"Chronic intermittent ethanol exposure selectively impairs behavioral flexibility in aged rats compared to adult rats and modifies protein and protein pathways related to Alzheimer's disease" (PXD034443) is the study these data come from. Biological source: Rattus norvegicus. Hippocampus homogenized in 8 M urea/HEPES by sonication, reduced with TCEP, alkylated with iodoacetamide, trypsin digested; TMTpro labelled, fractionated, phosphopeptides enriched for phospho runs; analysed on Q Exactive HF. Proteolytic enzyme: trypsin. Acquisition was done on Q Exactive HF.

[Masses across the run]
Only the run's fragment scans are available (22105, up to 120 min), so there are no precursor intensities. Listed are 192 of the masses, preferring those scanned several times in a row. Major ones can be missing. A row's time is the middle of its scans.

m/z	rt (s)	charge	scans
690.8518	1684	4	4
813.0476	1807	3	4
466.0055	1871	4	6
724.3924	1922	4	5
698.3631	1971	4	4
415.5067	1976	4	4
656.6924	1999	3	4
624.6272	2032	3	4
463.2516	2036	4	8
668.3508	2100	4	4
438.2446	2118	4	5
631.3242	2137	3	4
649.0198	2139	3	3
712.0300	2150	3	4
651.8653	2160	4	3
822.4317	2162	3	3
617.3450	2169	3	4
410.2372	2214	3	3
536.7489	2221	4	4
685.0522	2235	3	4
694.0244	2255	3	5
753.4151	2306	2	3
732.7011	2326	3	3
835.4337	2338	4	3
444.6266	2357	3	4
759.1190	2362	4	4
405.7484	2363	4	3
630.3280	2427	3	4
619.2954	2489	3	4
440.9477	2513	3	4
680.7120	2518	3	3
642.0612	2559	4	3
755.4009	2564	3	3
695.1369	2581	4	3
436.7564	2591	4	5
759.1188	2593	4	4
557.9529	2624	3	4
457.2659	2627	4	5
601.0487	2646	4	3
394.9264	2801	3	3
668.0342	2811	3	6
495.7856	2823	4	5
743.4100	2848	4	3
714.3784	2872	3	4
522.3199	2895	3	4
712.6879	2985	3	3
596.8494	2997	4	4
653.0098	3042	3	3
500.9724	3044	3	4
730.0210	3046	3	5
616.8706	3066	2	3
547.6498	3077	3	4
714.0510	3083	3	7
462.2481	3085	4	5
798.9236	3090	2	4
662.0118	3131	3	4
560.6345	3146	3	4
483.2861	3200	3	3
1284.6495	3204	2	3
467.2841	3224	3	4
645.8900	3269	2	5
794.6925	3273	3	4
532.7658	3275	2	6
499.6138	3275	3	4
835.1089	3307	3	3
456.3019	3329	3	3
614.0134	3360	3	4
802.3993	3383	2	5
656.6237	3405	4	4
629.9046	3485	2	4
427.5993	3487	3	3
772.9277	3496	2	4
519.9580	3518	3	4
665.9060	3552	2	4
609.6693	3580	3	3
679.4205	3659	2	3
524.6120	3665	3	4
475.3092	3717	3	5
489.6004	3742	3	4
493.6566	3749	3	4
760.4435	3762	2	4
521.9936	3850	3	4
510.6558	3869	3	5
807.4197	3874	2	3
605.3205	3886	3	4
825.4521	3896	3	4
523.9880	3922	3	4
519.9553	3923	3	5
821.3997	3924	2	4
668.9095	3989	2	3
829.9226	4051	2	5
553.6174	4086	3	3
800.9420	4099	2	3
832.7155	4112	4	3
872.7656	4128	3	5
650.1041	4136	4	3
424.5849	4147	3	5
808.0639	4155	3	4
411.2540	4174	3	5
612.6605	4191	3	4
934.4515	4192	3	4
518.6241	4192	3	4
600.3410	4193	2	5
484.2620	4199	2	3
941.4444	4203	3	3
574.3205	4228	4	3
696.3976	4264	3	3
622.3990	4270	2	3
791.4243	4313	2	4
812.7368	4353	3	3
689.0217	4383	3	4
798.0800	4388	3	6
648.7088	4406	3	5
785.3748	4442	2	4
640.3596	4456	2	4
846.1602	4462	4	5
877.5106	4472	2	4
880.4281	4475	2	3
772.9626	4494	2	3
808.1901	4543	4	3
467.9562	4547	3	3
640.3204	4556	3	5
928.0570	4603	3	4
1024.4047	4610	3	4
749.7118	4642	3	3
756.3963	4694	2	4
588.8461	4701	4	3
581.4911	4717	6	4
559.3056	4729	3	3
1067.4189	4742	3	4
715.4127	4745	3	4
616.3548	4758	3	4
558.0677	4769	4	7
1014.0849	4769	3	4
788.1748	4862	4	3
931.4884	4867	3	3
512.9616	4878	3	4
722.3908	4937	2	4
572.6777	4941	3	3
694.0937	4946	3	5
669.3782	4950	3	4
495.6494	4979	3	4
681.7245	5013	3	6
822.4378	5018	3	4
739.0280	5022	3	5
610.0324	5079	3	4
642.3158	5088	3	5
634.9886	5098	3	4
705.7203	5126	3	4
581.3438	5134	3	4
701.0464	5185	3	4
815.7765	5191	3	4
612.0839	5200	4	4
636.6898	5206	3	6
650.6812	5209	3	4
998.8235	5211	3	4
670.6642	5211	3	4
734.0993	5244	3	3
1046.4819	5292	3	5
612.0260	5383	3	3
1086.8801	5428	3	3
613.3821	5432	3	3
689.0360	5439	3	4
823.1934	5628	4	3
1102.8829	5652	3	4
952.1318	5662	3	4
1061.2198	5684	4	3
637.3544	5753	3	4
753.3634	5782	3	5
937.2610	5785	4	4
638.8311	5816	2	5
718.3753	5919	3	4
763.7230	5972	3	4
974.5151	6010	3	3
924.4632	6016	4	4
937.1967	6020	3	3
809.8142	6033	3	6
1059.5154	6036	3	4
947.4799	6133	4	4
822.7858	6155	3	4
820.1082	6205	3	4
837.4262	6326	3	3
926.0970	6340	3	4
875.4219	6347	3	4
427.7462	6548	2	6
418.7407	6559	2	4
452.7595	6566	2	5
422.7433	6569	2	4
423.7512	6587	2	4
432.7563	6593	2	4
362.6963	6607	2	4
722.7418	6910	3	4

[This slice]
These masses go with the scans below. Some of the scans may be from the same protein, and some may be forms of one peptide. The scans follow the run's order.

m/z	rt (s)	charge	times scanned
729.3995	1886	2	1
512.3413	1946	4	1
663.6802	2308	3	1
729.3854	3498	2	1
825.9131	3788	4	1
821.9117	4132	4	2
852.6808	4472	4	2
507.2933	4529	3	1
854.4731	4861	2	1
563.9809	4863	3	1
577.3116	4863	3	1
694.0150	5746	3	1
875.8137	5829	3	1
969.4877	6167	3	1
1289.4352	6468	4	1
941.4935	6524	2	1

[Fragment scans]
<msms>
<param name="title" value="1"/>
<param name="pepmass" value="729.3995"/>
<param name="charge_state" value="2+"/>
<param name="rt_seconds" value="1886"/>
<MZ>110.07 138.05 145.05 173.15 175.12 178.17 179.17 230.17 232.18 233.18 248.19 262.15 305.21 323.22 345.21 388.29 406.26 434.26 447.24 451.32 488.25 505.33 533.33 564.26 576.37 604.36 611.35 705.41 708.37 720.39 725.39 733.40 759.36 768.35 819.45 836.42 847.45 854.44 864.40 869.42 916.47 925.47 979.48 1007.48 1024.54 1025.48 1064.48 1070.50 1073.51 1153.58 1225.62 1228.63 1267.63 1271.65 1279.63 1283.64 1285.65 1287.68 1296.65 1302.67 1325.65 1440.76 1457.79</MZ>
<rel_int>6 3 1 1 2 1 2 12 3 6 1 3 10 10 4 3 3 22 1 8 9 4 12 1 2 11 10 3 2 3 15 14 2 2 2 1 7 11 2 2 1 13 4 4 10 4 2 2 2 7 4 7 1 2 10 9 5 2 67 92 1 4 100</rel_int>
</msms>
Putative peptide: (tmtpro)-EVAENC(cam)K(tmtpro) (confident)
Explained peaks: cleaved tag at 305.21 | a1 at 406.26 | b1 at 434.26 | y1 at 451.32 | a2 at 505.33 | b2 at 533.33 | a3 at 576.37 | b3 at 604.36 | y2 at 611.35 | a4 at 705.41 | y3-NH3 at 708.37 | precursor-H2O^2+ at 720.39 | y3 at 725.39 | b4 at 733.40 | a5 at 819.45 | y4-H2O at 836.42 | b5 at 847.45 | y4 at 854.44 | y5 at 925.47 | a6 at 979.48 | b6 at 1007.48 | y6 at 1024.54 | precursor at 1457.79

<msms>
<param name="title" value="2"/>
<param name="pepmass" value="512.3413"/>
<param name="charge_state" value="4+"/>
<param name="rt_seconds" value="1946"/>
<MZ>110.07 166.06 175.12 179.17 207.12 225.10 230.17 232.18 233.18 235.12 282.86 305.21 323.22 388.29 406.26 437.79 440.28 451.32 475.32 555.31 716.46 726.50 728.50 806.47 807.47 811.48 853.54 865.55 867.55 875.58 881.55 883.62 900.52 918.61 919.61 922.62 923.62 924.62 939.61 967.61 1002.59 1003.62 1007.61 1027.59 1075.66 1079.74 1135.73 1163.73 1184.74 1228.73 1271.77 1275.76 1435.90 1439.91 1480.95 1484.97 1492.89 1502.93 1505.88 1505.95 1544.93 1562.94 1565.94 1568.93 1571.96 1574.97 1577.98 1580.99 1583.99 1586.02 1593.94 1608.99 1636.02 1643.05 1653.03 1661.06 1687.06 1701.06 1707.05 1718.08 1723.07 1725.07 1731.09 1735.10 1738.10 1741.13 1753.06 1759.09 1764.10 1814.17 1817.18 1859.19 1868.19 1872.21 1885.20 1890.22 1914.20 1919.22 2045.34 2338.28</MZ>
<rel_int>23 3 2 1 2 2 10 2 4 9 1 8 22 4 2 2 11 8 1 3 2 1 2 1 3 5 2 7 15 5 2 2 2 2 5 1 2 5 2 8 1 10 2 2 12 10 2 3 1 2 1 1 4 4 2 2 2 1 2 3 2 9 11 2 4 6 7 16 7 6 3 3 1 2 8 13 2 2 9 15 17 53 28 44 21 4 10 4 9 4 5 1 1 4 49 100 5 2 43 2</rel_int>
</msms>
Putative peptide: (tmtpro)-TK(tmtpro)EPVK(tmtpro)K(tmtpro) (probable)
Explained peaks: cleaved tag at 305.21 | b1 at 406.26 | y1 at 451.32 | y2 at 883.62 | a3 at 939.61 | b3 at 967.61 | y4 at 1079.74 | a5 at 1135.73 | b5 at 1163.73

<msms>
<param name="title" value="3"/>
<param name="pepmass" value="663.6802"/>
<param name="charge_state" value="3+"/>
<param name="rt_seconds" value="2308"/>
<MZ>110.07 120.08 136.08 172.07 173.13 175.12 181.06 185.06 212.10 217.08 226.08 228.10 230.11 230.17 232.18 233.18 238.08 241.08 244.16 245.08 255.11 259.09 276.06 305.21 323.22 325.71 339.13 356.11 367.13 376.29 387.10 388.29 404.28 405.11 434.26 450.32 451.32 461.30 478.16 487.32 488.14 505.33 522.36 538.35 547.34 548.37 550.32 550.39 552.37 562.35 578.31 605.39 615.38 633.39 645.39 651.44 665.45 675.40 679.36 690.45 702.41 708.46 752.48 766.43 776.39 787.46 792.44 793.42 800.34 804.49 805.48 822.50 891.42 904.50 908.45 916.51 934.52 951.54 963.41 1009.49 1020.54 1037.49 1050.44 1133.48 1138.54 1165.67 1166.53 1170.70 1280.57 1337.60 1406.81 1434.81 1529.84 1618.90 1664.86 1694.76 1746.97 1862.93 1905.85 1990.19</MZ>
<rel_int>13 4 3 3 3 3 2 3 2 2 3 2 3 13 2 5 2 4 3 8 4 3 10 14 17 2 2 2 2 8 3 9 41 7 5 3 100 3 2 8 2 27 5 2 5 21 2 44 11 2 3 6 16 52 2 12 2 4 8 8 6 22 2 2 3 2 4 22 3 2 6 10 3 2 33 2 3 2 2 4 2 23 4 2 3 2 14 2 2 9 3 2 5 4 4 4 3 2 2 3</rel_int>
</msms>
Putative peptide: (tmtpro)-VTQC(cam)DEENGTVK(tmtpro) with an M+1 precursor (confident)
Explained peaks: internal NG at 172.07 | internal TQ-H2O at 212.10 | internal DE-CO at 217.08 | internal TQ at 230.11 | internal EE-H2O at 241.08 | internal DE at 245.08 | internal EE at 259.09 | internal C(cam)D at 276.06 | cleaved tag at 305.21 | a1 at 376.29 | internal C(cam)DE-H2O at 387.10 | b1 at 404.28 | internal C(cam)DE at 405.11 | y1 at 451.32 | b2-H2O at 487.32 | b2 at 505.33 | y2 at 550.39 | a3 at 605.39 | b3-H2O at 615.38 | b3 at 633.39 | y3 at 651.44 | y4-H2O at 690.45 | y4 at 708.46 | b4-NH3 at 776.39 | b4 at 793.42 | y5-H2O at 804.49 | y5-NH3 at 805.48 | y5 at 822.50 | b5-NH3 at 891.42 | b5 at 908.45 | y6-NH3 at 934.52 | y6 at 951.54 | a6 at 1009.49 | b6 at 1037.49 | a7 at 1138.54 | b7 at 1166.53 | b8 at 1280.57 | b9 at 1337.60

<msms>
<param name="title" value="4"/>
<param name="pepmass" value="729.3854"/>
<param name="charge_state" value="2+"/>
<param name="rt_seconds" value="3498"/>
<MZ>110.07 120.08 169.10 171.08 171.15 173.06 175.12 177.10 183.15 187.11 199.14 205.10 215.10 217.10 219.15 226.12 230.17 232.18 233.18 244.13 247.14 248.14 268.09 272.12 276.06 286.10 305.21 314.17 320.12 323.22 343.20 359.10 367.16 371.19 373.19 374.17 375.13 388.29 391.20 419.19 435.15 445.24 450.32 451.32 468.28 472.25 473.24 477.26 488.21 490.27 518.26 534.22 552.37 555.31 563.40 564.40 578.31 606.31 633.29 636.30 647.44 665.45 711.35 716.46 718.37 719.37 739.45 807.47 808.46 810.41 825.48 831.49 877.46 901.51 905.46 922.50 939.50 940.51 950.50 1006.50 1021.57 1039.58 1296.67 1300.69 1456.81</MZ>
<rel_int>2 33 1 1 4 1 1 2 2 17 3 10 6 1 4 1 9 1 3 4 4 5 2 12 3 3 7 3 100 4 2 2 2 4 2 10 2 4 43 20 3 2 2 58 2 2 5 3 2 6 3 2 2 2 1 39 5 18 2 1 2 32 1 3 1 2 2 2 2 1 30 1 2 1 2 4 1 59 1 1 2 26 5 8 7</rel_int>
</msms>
Putative peptide: FGDVVDC(cam)TLK(tmtpro) (confident)
Explained peaks: immonium F at 120.08 | internal VV-CO at 171.15 | internal GD at 173.06 | a2 at 177.10 | internal DV-CO at 187.11 | internal VV at 199.14 | b2 at 205.10 | internal DV at 215.10 | internal GDV at 272.12 | internal DC(cam) at 276.06 | cleaved tag at 305.21 | internal DVV at 314.17 | b3 at 320.12 | internal GDVV at 371.19 | internal VDC(cam) at 375.13 | a4 at 391.20 | b4 at 419.19 | y1 at 451.32 | a5 at 490.27 | b5 at 518.26 | y2 at 564.40 | b6 at 633.29 | y3-H2O at 647.44 | y3 at 665.45 | y4-H2O at 807.47 | y4-NH3 at 808.46 | y4 at 825.48 | y5-H2O at 922.50 | y5 at 940.51 | y6-H2O at 1021.57 | y6 at 1039.58

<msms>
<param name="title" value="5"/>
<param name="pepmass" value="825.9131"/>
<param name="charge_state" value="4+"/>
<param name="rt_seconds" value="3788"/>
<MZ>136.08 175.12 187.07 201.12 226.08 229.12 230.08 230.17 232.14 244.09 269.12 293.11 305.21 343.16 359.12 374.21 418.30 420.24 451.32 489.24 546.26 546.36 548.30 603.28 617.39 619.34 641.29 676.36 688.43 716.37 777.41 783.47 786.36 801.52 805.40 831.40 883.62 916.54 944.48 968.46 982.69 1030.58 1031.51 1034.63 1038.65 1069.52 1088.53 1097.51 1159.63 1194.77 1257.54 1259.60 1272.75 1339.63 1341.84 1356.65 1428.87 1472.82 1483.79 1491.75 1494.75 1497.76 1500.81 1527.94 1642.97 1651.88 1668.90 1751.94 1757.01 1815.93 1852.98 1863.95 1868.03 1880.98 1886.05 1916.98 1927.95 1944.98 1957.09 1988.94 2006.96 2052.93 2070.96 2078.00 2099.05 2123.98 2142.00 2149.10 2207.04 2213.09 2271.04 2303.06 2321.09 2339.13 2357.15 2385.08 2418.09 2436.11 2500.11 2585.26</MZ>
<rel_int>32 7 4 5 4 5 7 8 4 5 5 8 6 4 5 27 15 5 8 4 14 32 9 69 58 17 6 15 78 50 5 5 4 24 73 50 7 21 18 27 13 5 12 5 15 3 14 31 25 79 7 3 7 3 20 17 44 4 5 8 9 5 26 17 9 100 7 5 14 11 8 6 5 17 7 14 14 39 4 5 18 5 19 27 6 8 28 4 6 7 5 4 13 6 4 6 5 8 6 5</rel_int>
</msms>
Putative peptide: (tmtpro)-LQAALDNEAGGRPAM(ox)EPGNGSLDLGGDAAGR (confident)
Explained peaks: y1 at 175.12 | internal DA at 187.07 | internal SL at 201.12 | internal NE-H2O at 226.08 | internal LD at 229.12 | internal DN at 230.08 | y2 at 232.14 | internal NE at 244.09 | internal PGN at 269.12 | cleaved tag at 305.21 | internal LDN at 343.16 | internal DNE at 359.12 | y4 at 374.21 | b1 at 418.30 | y5 at 489.24 | y6 at 546.26 | b2 at 546.36 | y7 at 603.28 | b3 at 617.39 | b4 at 688.43 | y8 at 716.37 | b5 at 801.52 | y9 at 831.40 | b6 at 916.54 | y10 at 944.48 | b7 at 1030.58 | y11 at 1031.51 | y12 at 1088.53 | b8 at 1159.63 | y14 at 1259.60 | y15-NH3 at 1339.63 | y15 at 1356.65 | a12 at 1472.82 | b12-NH3 at 1483.79 | b12 at 1500.81 | b14-NH3 at 1651.88 | b14 at 1668.90 | b15-CH4SO at 1751.94 | b15 at 1815.93 | b16-CH4SO at 1880.98 | a16 at 1916.98 | b16-NH3 at 1927.95 | b16 at 1944.98 | y22-CH4SO at 2006.96 | y22 at 2070.96 | y23-CH4SO at 2078.00 | b18 at 2099.05 | y23-H2O at 2123.98 | y23 at 2142.00 | b19-CH4SO at 2149.10 | y24-CH4SO at 2207.04 | b19 at 2213.09 | y24 at 2271.04 | y25-CH4SO at 2321.09 | b21-H2O at 2339.13 | b21 at 2357.15 | y25 at 2385.08 | y26-CH4SO at 2436.11 | y26 at 2500.11 | b23 at 2585.26

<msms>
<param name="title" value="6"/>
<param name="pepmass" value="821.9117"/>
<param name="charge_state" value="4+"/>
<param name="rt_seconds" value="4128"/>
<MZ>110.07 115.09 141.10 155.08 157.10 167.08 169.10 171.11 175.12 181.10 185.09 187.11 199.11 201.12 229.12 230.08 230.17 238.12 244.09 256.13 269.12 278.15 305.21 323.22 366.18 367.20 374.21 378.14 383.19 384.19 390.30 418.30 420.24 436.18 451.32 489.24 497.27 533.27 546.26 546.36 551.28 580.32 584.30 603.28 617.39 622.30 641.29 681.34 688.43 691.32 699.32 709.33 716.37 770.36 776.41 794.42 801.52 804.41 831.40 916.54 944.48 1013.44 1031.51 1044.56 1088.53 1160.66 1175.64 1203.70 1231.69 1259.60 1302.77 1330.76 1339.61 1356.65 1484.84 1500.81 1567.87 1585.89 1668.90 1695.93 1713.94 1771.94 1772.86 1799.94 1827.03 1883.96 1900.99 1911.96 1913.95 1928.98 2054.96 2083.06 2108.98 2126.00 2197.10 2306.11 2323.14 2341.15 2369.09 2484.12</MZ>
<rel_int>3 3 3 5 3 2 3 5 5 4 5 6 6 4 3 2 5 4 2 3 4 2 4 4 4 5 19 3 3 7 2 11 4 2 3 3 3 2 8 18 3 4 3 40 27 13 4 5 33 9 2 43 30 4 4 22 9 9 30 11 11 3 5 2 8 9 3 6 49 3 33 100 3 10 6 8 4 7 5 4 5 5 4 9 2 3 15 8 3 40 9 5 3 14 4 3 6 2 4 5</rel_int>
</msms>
Compared with scan 5, the neutral mass is about 16.01 Da lighter. Shared peaks include that scan's y7, y8, y9, y10, y11, y12, y14 and y15. Shifted by that mass: scan 5's b15 to 1799.94, b16 to 1928.98, b18 to 2083.06, b19 to 2197.10, b21 to 2341.15.
Putative peptide: (tmtpro)-LQAALDNEAGGRPAMEPGNGSLDLGGDAAGR (confident)
Explained peaks: internal PA-CO at 141.10 | internal PG at 155.08 | internal PA at 169.10 | internal LG at 171.11 | y1 at 175.12 | internal SL at 201.12 | internal LD at 229.12 | internal DN at 230.08 | internal NE at 244.09 | internal PGN at 269.12 | cleaved tag at 305.21 | y4 at 374.21 | a1 at 390.30 | b1 at 418.30 | y5 at 489.24 | y6 at 546.26 | b2 at 546.36 | y7 at 603.28 | b3 at 617.39 | b4 at 688.43 | y23^3+ at 709.33 | y8 at 716.37 | b5 at 801.52 | y9 at 831.40 | b6 at 916.54 | y10 at 944.48 | y11 at 1031.51 | y12 at 1088.53 | y14 at 1259.60 | y15 at 1356.65 | b12 at 1500.81 | b14 at 1668.90 | a15 at 1771.94 | b15 at 1799.94 | a16 at 1900.99 | b16-NH3 at 1911.96 | b16 at 1928.98 | y22 at 2054.96 | b18 at 2083.06 | y23-NH3 at 2108.98 | y23 at 2126.00 | b19 at 2197.10 | b21-H2O at 2323.14 | b21 at 2341.15 | y25 at 2369.09 | y26 at 2484.12

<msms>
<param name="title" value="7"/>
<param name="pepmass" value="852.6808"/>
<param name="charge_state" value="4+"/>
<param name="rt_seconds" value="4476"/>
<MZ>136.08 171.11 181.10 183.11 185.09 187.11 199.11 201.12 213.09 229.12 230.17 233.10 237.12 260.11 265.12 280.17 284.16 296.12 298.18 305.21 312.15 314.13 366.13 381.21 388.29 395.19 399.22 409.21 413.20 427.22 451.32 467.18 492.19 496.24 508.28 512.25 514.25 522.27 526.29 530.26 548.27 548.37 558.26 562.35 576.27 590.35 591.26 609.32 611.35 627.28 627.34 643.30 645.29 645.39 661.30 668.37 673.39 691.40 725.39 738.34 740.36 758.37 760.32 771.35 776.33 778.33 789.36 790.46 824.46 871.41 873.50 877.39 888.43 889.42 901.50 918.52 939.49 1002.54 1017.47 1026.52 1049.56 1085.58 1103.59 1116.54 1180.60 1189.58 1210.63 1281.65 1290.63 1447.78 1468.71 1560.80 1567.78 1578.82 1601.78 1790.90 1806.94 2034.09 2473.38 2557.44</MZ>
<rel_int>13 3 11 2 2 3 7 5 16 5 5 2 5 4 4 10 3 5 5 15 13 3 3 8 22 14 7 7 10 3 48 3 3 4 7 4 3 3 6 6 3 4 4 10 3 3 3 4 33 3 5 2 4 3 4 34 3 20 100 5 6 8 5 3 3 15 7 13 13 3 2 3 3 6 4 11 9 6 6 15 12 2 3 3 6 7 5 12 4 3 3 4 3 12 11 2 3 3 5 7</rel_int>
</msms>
Putative peptide: IDPTVTMMQVEEK(tmtpro)PDVTYSDVGGC(cam)K(tmtpro) (confident)
Explained peaks: immonium Y at 136.08 | internal PT-CO at 171.11 | internal PT-H2O at 181.10 | internal DP-CO at 185.09 | internal PT at 199.11 | a2 at 201.12 | internal DP at 213.09 | b2 at 229.12 | internal TM at 233.10 | internal TY-CO at 237.12 | internal MQ at 260.11 | internal TY at 265.12 | internal DPT-H2O at 296.12 | a3 at 298.18 | cleaved tag at 305.21 | internal PDV at 312.15 | internal DPT at 314.13 | internal YSD at 366.13 | a4 at 399.22 | b4-H2O at 409.21 | internal DPTV at 413.20 | b4 at 427.22 | y1 at 451.32 | internal TYSD at 467.18 | internal TMMQ at 492.19 | b5-H2O at 508.28 | b5 at 526.29 | internal PTVTM at 530.26 | internal EK(tmtpro) at 562.35 | internal PDVTY at 576.27 | b6-H2O at 609.32 | y2 at 611.35 | b6 at 627.34 | internal K(tmtpro)PD at 645.39 | internal PTVTMM at 661.30 | y3 at 668.37 | internal EEK(tmtpro)-H2O at 673.39 | internal EEK(tmtpro) at 691.40 | y4 at 725.39 | b7-H2O at 740.36 | b7 at 758.37 | internal VEEK(tmtpro) at 790.46 | y5 at 824.46 | b8-H2O at 871.41 | b8 at 889.42 | y6 at 939.49 | b9 at 1017.47 | y7 at 1026.52 | b10 at 1116.54 | y8 at 1189.58 | y9 at 1290.63 | y12 at 1601.78 | b13 at 1806.94 | y13 at 2034.09

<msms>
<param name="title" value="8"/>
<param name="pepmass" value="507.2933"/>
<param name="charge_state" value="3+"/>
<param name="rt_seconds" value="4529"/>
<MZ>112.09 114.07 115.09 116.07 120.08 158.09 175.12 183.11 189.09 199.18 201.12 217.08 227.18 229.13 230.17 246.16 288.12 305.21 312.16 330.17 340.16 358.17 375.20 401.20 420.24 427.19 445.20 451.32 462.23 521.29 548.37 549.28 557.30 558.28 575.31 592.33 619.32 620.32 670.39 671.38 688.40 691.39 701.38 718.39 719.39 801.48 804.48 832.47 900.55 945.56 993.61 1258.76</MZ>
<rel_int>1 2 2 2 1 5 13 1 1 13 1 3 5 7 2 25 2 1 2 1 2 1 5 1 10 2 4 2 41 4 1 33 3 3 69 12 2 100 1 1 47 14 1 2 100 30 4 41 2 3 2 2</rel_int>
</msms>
Putative peptide: (tmtpro)-DEAVLILSEAR (confident)
Explained peaks: immonium R-NH3 at 112.09 | y1-NH3 at 158.09 | y1 at 175.12 | internal LS-H2O at 183.11 | internal SE-CO at 189.09 | internal LI-CO at 199.18 | internal LS at 201.12 | internal SE at 217.08 | internal LI at 227.18 | y2-NH3 at 229.13 | y2 at 246.16 | internal SEA at 288.12 | cleaved tag at 305.21 | internal LSE-H2O at 312.16 | internal LSE at 330.17 | y3-NH3 at 358.17 | y3 at 375.20 | internal LSEA at 401.20 | b1 at 420.24 | y4-NH3 at 445.20 | y4 at 462.23 | a2 at 521.29 | b2 at 549.28 | y5-H2O at 557.30 | y5-NH3 at 558.28 | y5 at 575.31 | a3 at 592.33 | b3 at 620.32 | y6-H2O at 670.39 | y6-NH3 at 671.38 | y6 at 688.40 | a4 at 691.39 | b4-H2O at 701.38 | b4 at 719.39 | y7 at 801.48 | a5 at 804.48 | b5 at 832.47 | y8 at 900.55 | b6 at 945.56

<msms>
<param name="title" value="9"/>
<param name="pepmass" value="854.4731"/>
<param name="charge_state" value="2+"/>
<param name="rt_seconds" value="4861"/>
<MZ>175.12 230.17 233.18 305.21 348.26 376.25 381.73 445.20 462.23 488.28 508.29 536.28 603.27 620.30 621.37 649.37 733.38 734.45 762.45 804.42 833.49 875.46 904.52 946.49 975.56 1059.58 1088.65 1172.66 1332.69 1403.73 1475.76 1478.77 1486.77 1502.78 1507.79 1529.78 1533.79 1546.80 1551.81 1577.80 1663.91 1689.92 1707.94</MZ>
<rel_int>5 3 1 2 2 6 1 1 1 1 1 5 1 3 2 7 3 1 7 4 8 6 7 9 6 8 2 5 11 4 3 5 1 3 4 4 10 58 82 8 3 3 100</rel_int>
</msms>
Putative peptide: (tmtpro)-AC(cam)LLAAALGTTGER (confident)
Explained peaks: y1 at 175.12 | cleaved tag at 305.21 | a1 at 348.26 | b1 at 376.25 | y4-NH3 at 445.20 | y4 at 462.23 | a2 at 508.29 | b2 at 536.28 | y6-NH3 at 603.27 | y6 at 620.30 | a3 at 621.37 | b3 at 649.37 | y7 at 733.38 | a4 at 734.45 | b4 at 762.45 | y8 at 804.42 | b5 at 833.49 | y9 at 875.46 | b6 at 904.52 | y10 at 946.49 | b7 at 975.56 | y11 at 1059.58 | b8 at 1088.65 | y12 at 1172.66 | y13 at 1332.69 | precursor at 1707.94

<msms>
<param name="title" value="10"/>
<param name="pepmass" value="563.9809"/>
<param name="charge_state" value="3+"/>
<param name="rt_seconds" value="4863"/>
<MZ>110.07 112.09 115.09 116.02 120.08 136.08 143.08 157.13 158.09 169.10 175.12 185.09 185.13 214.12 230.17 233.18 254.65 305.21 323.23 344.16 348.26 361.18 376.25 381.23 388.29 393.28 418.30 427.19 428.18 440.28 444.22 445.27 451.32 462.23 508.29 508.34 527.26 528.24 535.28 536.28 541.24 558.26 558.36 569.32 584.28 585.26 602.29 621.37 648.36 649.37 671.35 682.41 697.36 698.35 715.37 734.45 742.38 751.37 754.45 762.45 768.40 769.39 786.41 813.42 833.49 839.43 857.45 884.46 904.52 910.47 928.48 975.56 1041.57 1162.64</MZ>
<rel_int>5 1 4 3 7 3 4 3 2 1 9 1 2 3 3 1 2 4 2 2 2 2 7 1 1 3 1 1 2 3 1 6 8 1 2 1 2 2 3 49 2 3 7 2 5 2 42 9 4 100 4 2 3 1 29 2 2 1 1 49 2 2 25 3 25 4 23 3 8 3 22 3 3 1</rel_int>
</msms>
Relative to scan 9, this peptide measures about 18.01 Da lighter. Recurring here: scan 9's b1, b2, b3, b4, b5, b6, b7 and y1. Moved by the same mass: scan 9's y4 to 444.22, y6 to 602.29, y7 to 715.37, y8 to 786.41, y9 to 857.45.
Putative peptide: (tmtpro)-AC(cam)LLAAALGTT(-h2o)GER (possible) / (tmtpro)-AC(cam)LLAAALGT(-h2o)TGER (unlikely)
The site of the modification is ambiguous.
Explained peaks for the leading candidate: immonium R-NH3 at 112.09 | internal AA-CO at 115.09 | internal AA at 143.08 | internal LA-CO at 157.13 | y1-NH3 at 158.09 | y1 at 175.12 | internal TT(-h2o) at 185.09 | internal LA at 185.13 | internal AAA at 214.12 | cleaved tag at 305.21 | y3-NH3 at 344.16 | a1 at 348.26 | y3 at 361.18 | b1 at 376.25 | y4-NH3 at 427.19 | y4 at 444.22 | a2 at 508.29 | y5-H2O at 527.26 | y5-NH3 at 528.24 | b2 at 536.28 | y6-H2O at 584.28 | y6-NH3 at 585.26 | y6 at 602.29 | a3 at 621.37 | b3 at 649.37 | y7-H2O at 697.36 | y7-NH3 at 698.35 | y7 at 715.37 | a4 at 734.45 | b4 at 762.45 | y8-H2O at 768.40 | y8-NH3 at 769.39 | y8 at 786.41 | b5 at 833.49 | y9-H2O at 839.43 | y9 at 857.45 | b6 at 904.52 | y10-H2O at 910.47 | y10 at 928.48 | b7 at 975.56 | y11 at 1041.57

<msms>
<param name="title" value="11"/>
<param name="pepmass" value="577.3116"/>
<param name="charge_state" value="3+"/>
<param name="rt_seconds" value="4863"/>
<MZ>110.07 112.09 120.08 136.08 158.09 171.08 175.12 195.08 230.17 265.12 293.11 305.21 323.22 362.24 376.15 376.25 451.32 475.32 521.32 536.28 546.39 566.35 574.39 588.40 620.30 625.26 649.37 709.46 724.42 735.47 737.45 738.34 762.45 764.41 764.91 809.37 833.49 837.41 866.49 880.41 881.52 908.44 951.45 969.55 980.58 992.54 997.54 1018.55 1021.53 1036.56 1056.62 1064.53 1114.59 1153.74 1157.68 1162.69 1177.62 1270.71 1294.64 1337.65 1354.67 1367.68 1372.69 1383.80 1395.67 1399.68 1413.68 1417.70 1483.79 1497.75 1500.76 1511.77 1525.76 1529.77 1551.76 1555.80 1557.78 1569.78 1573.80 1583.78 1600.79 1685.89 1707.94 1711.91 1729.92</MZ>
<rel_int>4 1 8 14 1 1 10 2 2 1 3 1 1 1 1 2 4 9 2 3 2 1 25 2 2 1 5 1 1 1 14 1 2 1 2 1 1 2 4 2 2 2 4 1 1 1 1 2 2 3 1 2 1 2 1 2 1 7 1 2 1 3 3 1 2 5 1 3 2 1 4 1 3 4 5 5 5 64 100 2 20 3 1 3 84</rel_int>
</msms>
Putative peptide: unassigned

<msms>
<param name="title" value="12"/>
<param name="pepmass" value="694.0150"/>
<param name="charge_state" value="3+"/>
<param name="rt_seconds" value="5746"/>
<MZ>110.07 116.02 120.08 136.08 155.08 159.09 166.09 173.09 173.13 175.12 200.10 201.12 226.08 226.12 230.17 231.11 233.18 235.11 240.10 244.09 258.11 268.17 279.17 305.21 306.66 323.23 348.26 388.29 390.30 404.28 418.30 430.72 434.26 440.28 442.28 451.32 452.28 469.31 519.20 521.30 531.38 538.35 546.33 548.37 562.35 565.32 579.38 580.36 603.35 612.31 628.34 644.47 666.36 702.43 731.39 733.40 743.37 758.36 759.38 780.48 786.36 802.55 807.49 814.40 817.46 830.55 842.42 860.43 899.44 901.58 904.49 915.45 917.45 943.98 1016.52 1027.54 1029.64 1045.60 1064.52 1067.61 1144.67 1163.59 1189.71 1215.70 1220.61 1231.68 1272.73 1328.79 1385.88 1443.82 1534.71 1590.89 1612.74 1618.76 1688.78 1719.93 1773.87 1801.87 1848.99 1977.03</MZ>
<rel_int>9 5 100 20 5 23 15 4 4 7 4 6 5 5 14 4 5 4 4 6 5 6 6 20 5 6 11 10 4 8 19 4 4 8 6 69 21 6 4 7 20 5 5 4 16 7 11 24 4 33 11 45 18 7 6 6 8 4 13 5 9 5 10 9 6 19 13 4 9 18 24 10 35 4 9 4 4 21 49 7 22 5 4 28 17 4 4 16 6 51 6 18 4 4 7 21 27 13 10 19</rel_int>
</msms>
Putative peptide: (tmtpro)-FC(cam)FTGVC(cam)SDRPGLLF (confident)
Explained peaks: immonium F at 120.08 | y1 at 166.09 | internal PGL at 268.17 | y2 at 279.17 | cleaved tag at 305.21 | b1 at 452.28 | internal C(cam)SDR at 519.20 | y5 at 546.33 | b2 at 612.31 | y6 at 702.43 | a3 at 731.39 | b3 at 759.38 | y7 at 817.46 | b4-H2O at 842.42 | b4 at 860.43 | b5-H2O at 899.44 | y8 at 904.49 | b5 at 917.45 | b6 at 1016.52 | y9 at 1064.52 | y10 at 1163.59 | y11 at 1220.61 | b10 at 1534.71 | b12 at 1688.78 | a13 at 1773.87 | b13 at 1801.87

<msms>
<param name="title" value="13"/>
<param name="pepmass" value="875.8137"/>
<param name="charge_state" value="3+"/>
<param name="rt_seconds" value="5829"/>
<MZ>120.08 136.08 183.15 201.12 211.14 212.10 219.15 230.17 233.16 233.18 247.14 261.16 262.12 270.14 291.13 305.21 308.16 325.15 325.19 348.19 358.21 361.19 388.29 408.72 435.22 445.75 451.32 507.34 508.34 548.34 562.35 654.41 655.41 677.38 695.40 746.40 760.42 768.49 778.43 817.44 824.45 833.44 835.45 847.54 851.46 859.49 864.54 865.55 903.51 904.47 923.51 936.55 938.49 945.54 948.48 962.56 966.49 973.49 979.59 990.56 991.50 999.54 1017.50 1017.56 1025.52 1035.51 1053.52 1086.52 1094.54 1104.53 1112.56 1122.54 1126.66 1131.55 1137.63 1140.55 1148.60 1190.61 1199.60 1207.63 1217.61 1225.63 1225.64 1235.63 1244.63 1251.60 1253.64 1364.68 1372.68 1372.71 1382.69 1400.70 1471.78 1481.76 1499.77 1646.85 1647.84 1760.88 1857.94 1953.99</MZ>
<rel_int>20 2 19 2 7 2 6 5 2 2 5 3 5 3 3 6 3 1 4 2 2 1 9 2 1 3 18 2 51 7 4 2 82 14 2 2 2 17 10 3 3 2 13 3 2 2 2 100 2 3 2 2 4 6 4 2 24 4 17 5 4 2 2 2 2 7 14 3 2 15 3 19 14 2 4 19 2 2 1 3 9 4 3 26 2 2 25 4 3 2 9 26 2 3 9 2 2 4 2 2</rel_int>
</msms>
Putative peptide: DK(tmtpro)ETGMSSLFVFNPIFGK(tmtpro) (confident)
Explained peaks: immonium F at 120.08 | internal PI-CO at 183.15 | internal SL at 201.12 | internal PI at 211.14 | internal NP at 212.10 | internal FV-CO at 219.15 | internal LF-CO at 233.16 | internal FV at 247.14 | internal LF at 261.16 | internal FN at 262.12 | cleaved tag at 305.21 | internal NPI at 325.19 | internal SLF at 348.19 | internal PIF at 358.21 | internal VFN at 361.19 | internal SSLF at 435.22 | y1 at 451.32 | y2 at 508.34 | b2 at 548.34 | internal K(tmtpro)E at 562.35 | y3 at 655.41 | b3 at 677.38 | b4-H2O at 760.42 | y4 at 768.49 | b4 at 778.43 | b5-H2O at 817.44 | b5 at 835.45 | y5 at 865.55 | a6 at 938.49 | b6-H2O at 948.48 | y6-NH3 at 962.56 | b6 at 966.49 | y6 at 979.59 | a7 at 1025.52 | b7-H2O at 1035.51 | b7 at 1053.52 | a8 at 1112.56 | b8-H2O at 1122.54 | y7 at 1126.66 | b8 at 1140.55 | a9 at 1225.64 | b9-H2O at 1235.63 | b9 at 1253.64 | a10 at 1372.71 | b10-H2O at 1382.69 | b10 at 1400.70 | a11 at 1471.78 | b11-H2O at 1481.76 | b11 at 1499.77 | b12 at 1646.85 | b12 iso1 at 1647.84 | b13 at 1760.88 | b14 at 1857.94 | b15-NH3 at 1953.99

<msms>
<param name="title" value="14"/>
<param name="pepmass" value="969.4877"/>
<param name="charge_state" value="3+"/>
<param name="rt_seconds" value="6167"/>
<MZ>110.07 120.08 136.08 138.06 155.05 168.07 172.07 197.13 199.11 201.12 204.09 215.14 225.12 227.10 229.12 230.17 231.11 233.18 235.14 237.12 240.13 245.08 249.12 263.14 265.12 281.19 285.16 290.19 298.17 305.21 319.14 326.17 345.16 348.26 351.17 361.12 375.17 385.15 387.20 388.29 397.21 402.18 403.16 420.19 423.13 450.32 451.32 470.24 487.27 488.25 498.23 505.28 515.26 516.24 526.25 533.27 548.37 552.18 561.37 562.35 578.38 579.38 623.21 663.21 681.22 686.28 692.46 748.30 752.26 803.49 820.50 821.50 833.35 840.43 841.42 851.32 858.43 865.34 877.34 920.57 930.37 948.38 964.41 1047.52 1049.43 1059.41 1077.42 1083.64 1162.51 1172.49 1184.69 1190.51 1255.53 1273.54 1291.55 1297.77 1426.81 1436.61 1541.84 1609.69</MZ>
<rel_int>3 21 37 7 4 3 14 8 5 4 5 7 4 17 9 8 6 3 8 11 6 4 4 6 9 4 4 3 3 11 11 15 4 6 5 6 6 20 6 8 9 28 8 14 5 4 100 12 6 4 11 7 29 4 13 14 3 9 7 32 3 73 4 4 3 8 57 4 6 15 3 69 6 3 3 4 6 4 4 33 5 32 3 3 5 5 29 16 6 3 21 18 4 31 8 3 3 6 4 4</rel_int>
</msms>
Putative peptide: GNFTLPEVAEC(cam)FDEITYVELQK(tmtpro) (confident)
Explained peaks: immonium F at 120.08 | immonium Y at 136.08 | b2-NH3 at 155.05 | b2 at 172.07 | internal TL-H2O at 197.13 | internal PE-CO at 199.11 | internal EV-CO at 201.12 | internal TL at 215.14 | internal PE at 227.10 | internal EV at 229.12 | internal FT-H2O at 231.11 | internal YV-CO at 235.14 | internal TY-CO at 237.12 | internal DE at 245.08 | internal FT at 249.12 | internal YV at 263.14 | internal TY at 265.12 | y2^2+ at 290.19 | cleaved tag at 305.21 | b3 at 319.14 | internal PEV at 326.17 | internal AEC(cam) at 361.12 | internal PEVA at 397.21 | b4-H2O at 402.18 | b4-NH3 at 403.16 | b4 at 420.19 | internal C(cam)FD at 423.13 | y1 at 451.32 | a5 at 505.28 | b5-H2O at 515.26 | b5-NH3 at 516.24 | internal PEVAE at 526.25 | b5 at 533.27 | internal EC(cam)FD at 552.18 | y2-H2O at 561.37 | y2-NH3 at 562.35 | y2 at 579.38 | internal PEVAEC(cam) at 686.28 | y3 at 692.46 | y4-H2O at 803.49 | y4 at 821.50 | b8-H2O at 840.43 | b8-NH3 at 841.42 | b8 at 858.43 | y5 at 920.57 | y6 at 1083.64 | y7 at 1184.69 | y8 at 1297.77 | y9 at 1426.81 | y10 at 1541.84 | b14 at 1609.69

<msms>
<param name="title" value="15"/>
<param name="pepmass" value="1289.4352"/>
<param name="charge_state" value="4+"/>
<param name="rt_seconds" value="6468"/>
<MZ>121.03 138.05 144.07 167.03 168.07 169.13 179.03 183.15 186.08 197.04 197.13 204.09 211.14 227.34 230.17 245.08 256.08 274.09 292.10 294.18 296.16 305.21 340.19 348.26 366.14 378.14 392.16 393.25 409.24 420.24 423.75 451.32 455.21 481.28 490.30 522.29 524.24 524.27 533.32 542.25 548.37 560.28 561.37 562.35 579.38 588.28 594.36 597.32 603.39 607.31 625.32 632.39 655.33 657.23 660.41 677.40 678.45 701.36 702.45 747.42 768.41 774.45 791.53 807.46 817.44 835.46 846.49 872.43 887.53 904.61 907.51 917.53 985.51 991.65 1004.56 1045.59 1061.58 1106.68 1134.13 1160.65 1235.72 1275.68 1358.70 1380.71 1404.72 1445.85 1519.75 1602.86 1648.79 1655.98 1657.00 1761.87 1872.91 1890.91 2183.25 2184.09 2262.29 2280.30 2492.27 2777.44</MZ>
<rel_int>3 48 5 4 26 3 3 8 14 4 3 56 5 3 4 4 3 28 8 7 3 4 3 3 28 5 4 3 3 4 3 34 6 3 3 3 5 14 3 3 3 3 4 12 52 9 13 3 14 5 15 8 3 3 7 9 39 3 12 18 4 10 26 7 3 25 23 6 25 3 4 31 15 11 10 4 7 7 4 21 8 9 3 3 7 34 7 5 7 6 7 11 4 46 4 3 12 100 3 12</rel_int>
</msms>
Putative peptide: no confident match

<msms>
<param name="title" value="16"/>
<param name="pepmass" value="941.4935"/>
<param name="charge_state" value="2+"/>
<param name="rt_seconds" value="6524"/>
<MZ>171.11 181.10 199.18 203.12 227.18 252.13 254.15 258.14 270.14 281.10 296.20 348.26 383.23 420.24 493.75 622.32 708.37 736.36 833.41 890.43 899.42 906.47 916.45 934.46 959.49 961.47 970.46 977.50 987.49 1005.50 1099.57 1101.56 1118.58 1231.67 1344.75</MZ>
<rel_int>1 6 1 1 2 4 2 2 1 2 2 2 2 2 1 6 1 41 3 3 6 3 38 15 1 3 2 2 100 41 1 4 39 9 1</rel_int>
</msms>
Putative peptide: (tmtpro)-DMANPTALLLSAVMM (confident)
Explained peaks: internal AV at 171.11 | internal LL-CO at 199.18 | internal LL at 227.18 | internal PTA-H2O at 252.13 | internal SAV at 258.14 | internal PTA at 270.14 | y2 at 281.10 | internal PTAL at 383.23 | b1 at 420.24 | b3 at 622.32 | a4 at 708.37 | b4 at 736.36 | b5 at 833.41 | a6 at 906.47 | b6-H2O at 916.45 | b6 at 934.46 | a7 at 977.50 | b7-H2O at 987.49 | b7 at 1005.50 | b8-NH3 at 1101.56 | b8 at 1118.58 | b9 at 1231.67 | b10 at 1344.75

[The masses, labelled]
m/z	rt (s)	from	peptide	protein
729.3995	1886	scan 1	(tmtpro)-EVAENC(cam)K(tmtpro)	Idh3a
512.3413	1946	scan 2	(tmtpro)-TK(tmtpro)EPVK(tmtpro)K(tmtpro)	Hnrnpd
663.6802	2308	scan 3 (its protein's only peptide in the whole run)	(tmtpro)-VTQC(cam)DEENGTVK(tmtpro) with an M+1 precursor	Rasgef1a (rests on one peptide)
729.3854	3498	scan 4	FGDVVDC(cam)TLK(tmtpro)	Hnrnpd
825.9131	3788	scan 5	(tmtpro)-LQAALDNEAGGRPAM(ox)EPGNGSLDLGGDAAGR	Hnrnpu
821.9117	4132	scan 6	(tmtpro)-LQAALDNEAGGRPAMEPGNGSLDLGGDAAGR	Hnrnpu
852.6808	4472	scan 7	IDPTVTMMQVEEK(tmtpro)PDVTYSDVGGC(cam)K(tmtpro)	Psmc2
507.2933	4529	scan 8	(tmtpro)-DEAVLILSEAR	Grin2a
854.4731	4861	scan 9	(tmtpro)-AC(cam)LLAAALGTTGER	Kbtbd11
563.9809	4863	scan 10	(tmtpro)-AC(cam)LLAAALGTT(-h2o)GER (site uncertain)	Kbtbd11
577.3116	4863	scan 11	unknown	-
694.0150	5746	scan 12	(tmtpro)-FC(cam)FTGVC(cam)SDRPGLLF	Grin2a
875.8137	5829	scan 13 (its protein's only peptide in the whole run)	DK(tmtpro)ETGMSSLFVFNPIFGK(tmtpro)	Emc1 (rests on one peptide)
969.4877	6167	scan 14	GNFTLPEVAEC(cam)FDEITYVELQK(tmtpro)	Hnrnpu
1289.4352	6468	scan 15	unknown	-
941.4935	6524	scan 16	(tmtpro)-DMANPTALLLSAVMM	Idh3a

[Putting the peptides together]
- Scans 1 and 16: 2 peptides of Isocitrate dehydrogenase [NAD] subunit alpha, mitochondrial (Idh3a, Q99NA5). These scans cover residues 217-223 and 300-314 of its 366 residues.
- Scans 2 and 4: 2 peptides of Heterogeneous nuclear ribonucleoprotein D0 (Hnrnpd, Q9JJ54). These scans cover residues 118-127 and 175-181 of its 353 residues.
- Scans 5, 6 and 14: 2 peptides of Heterogeneous nuclear ribonucleoprotein U (Hnrnpu, Q6IMY8). These scans cover residues 38-68 and 612-633 of its 798 residues.
- Scans 8 and 12: 2 peptides of Glutamate receptor ionotropic, NMDA 2A (Grin2a, Q00959). These scans cover residues 234-244 and 847-861 of its 1464 residues.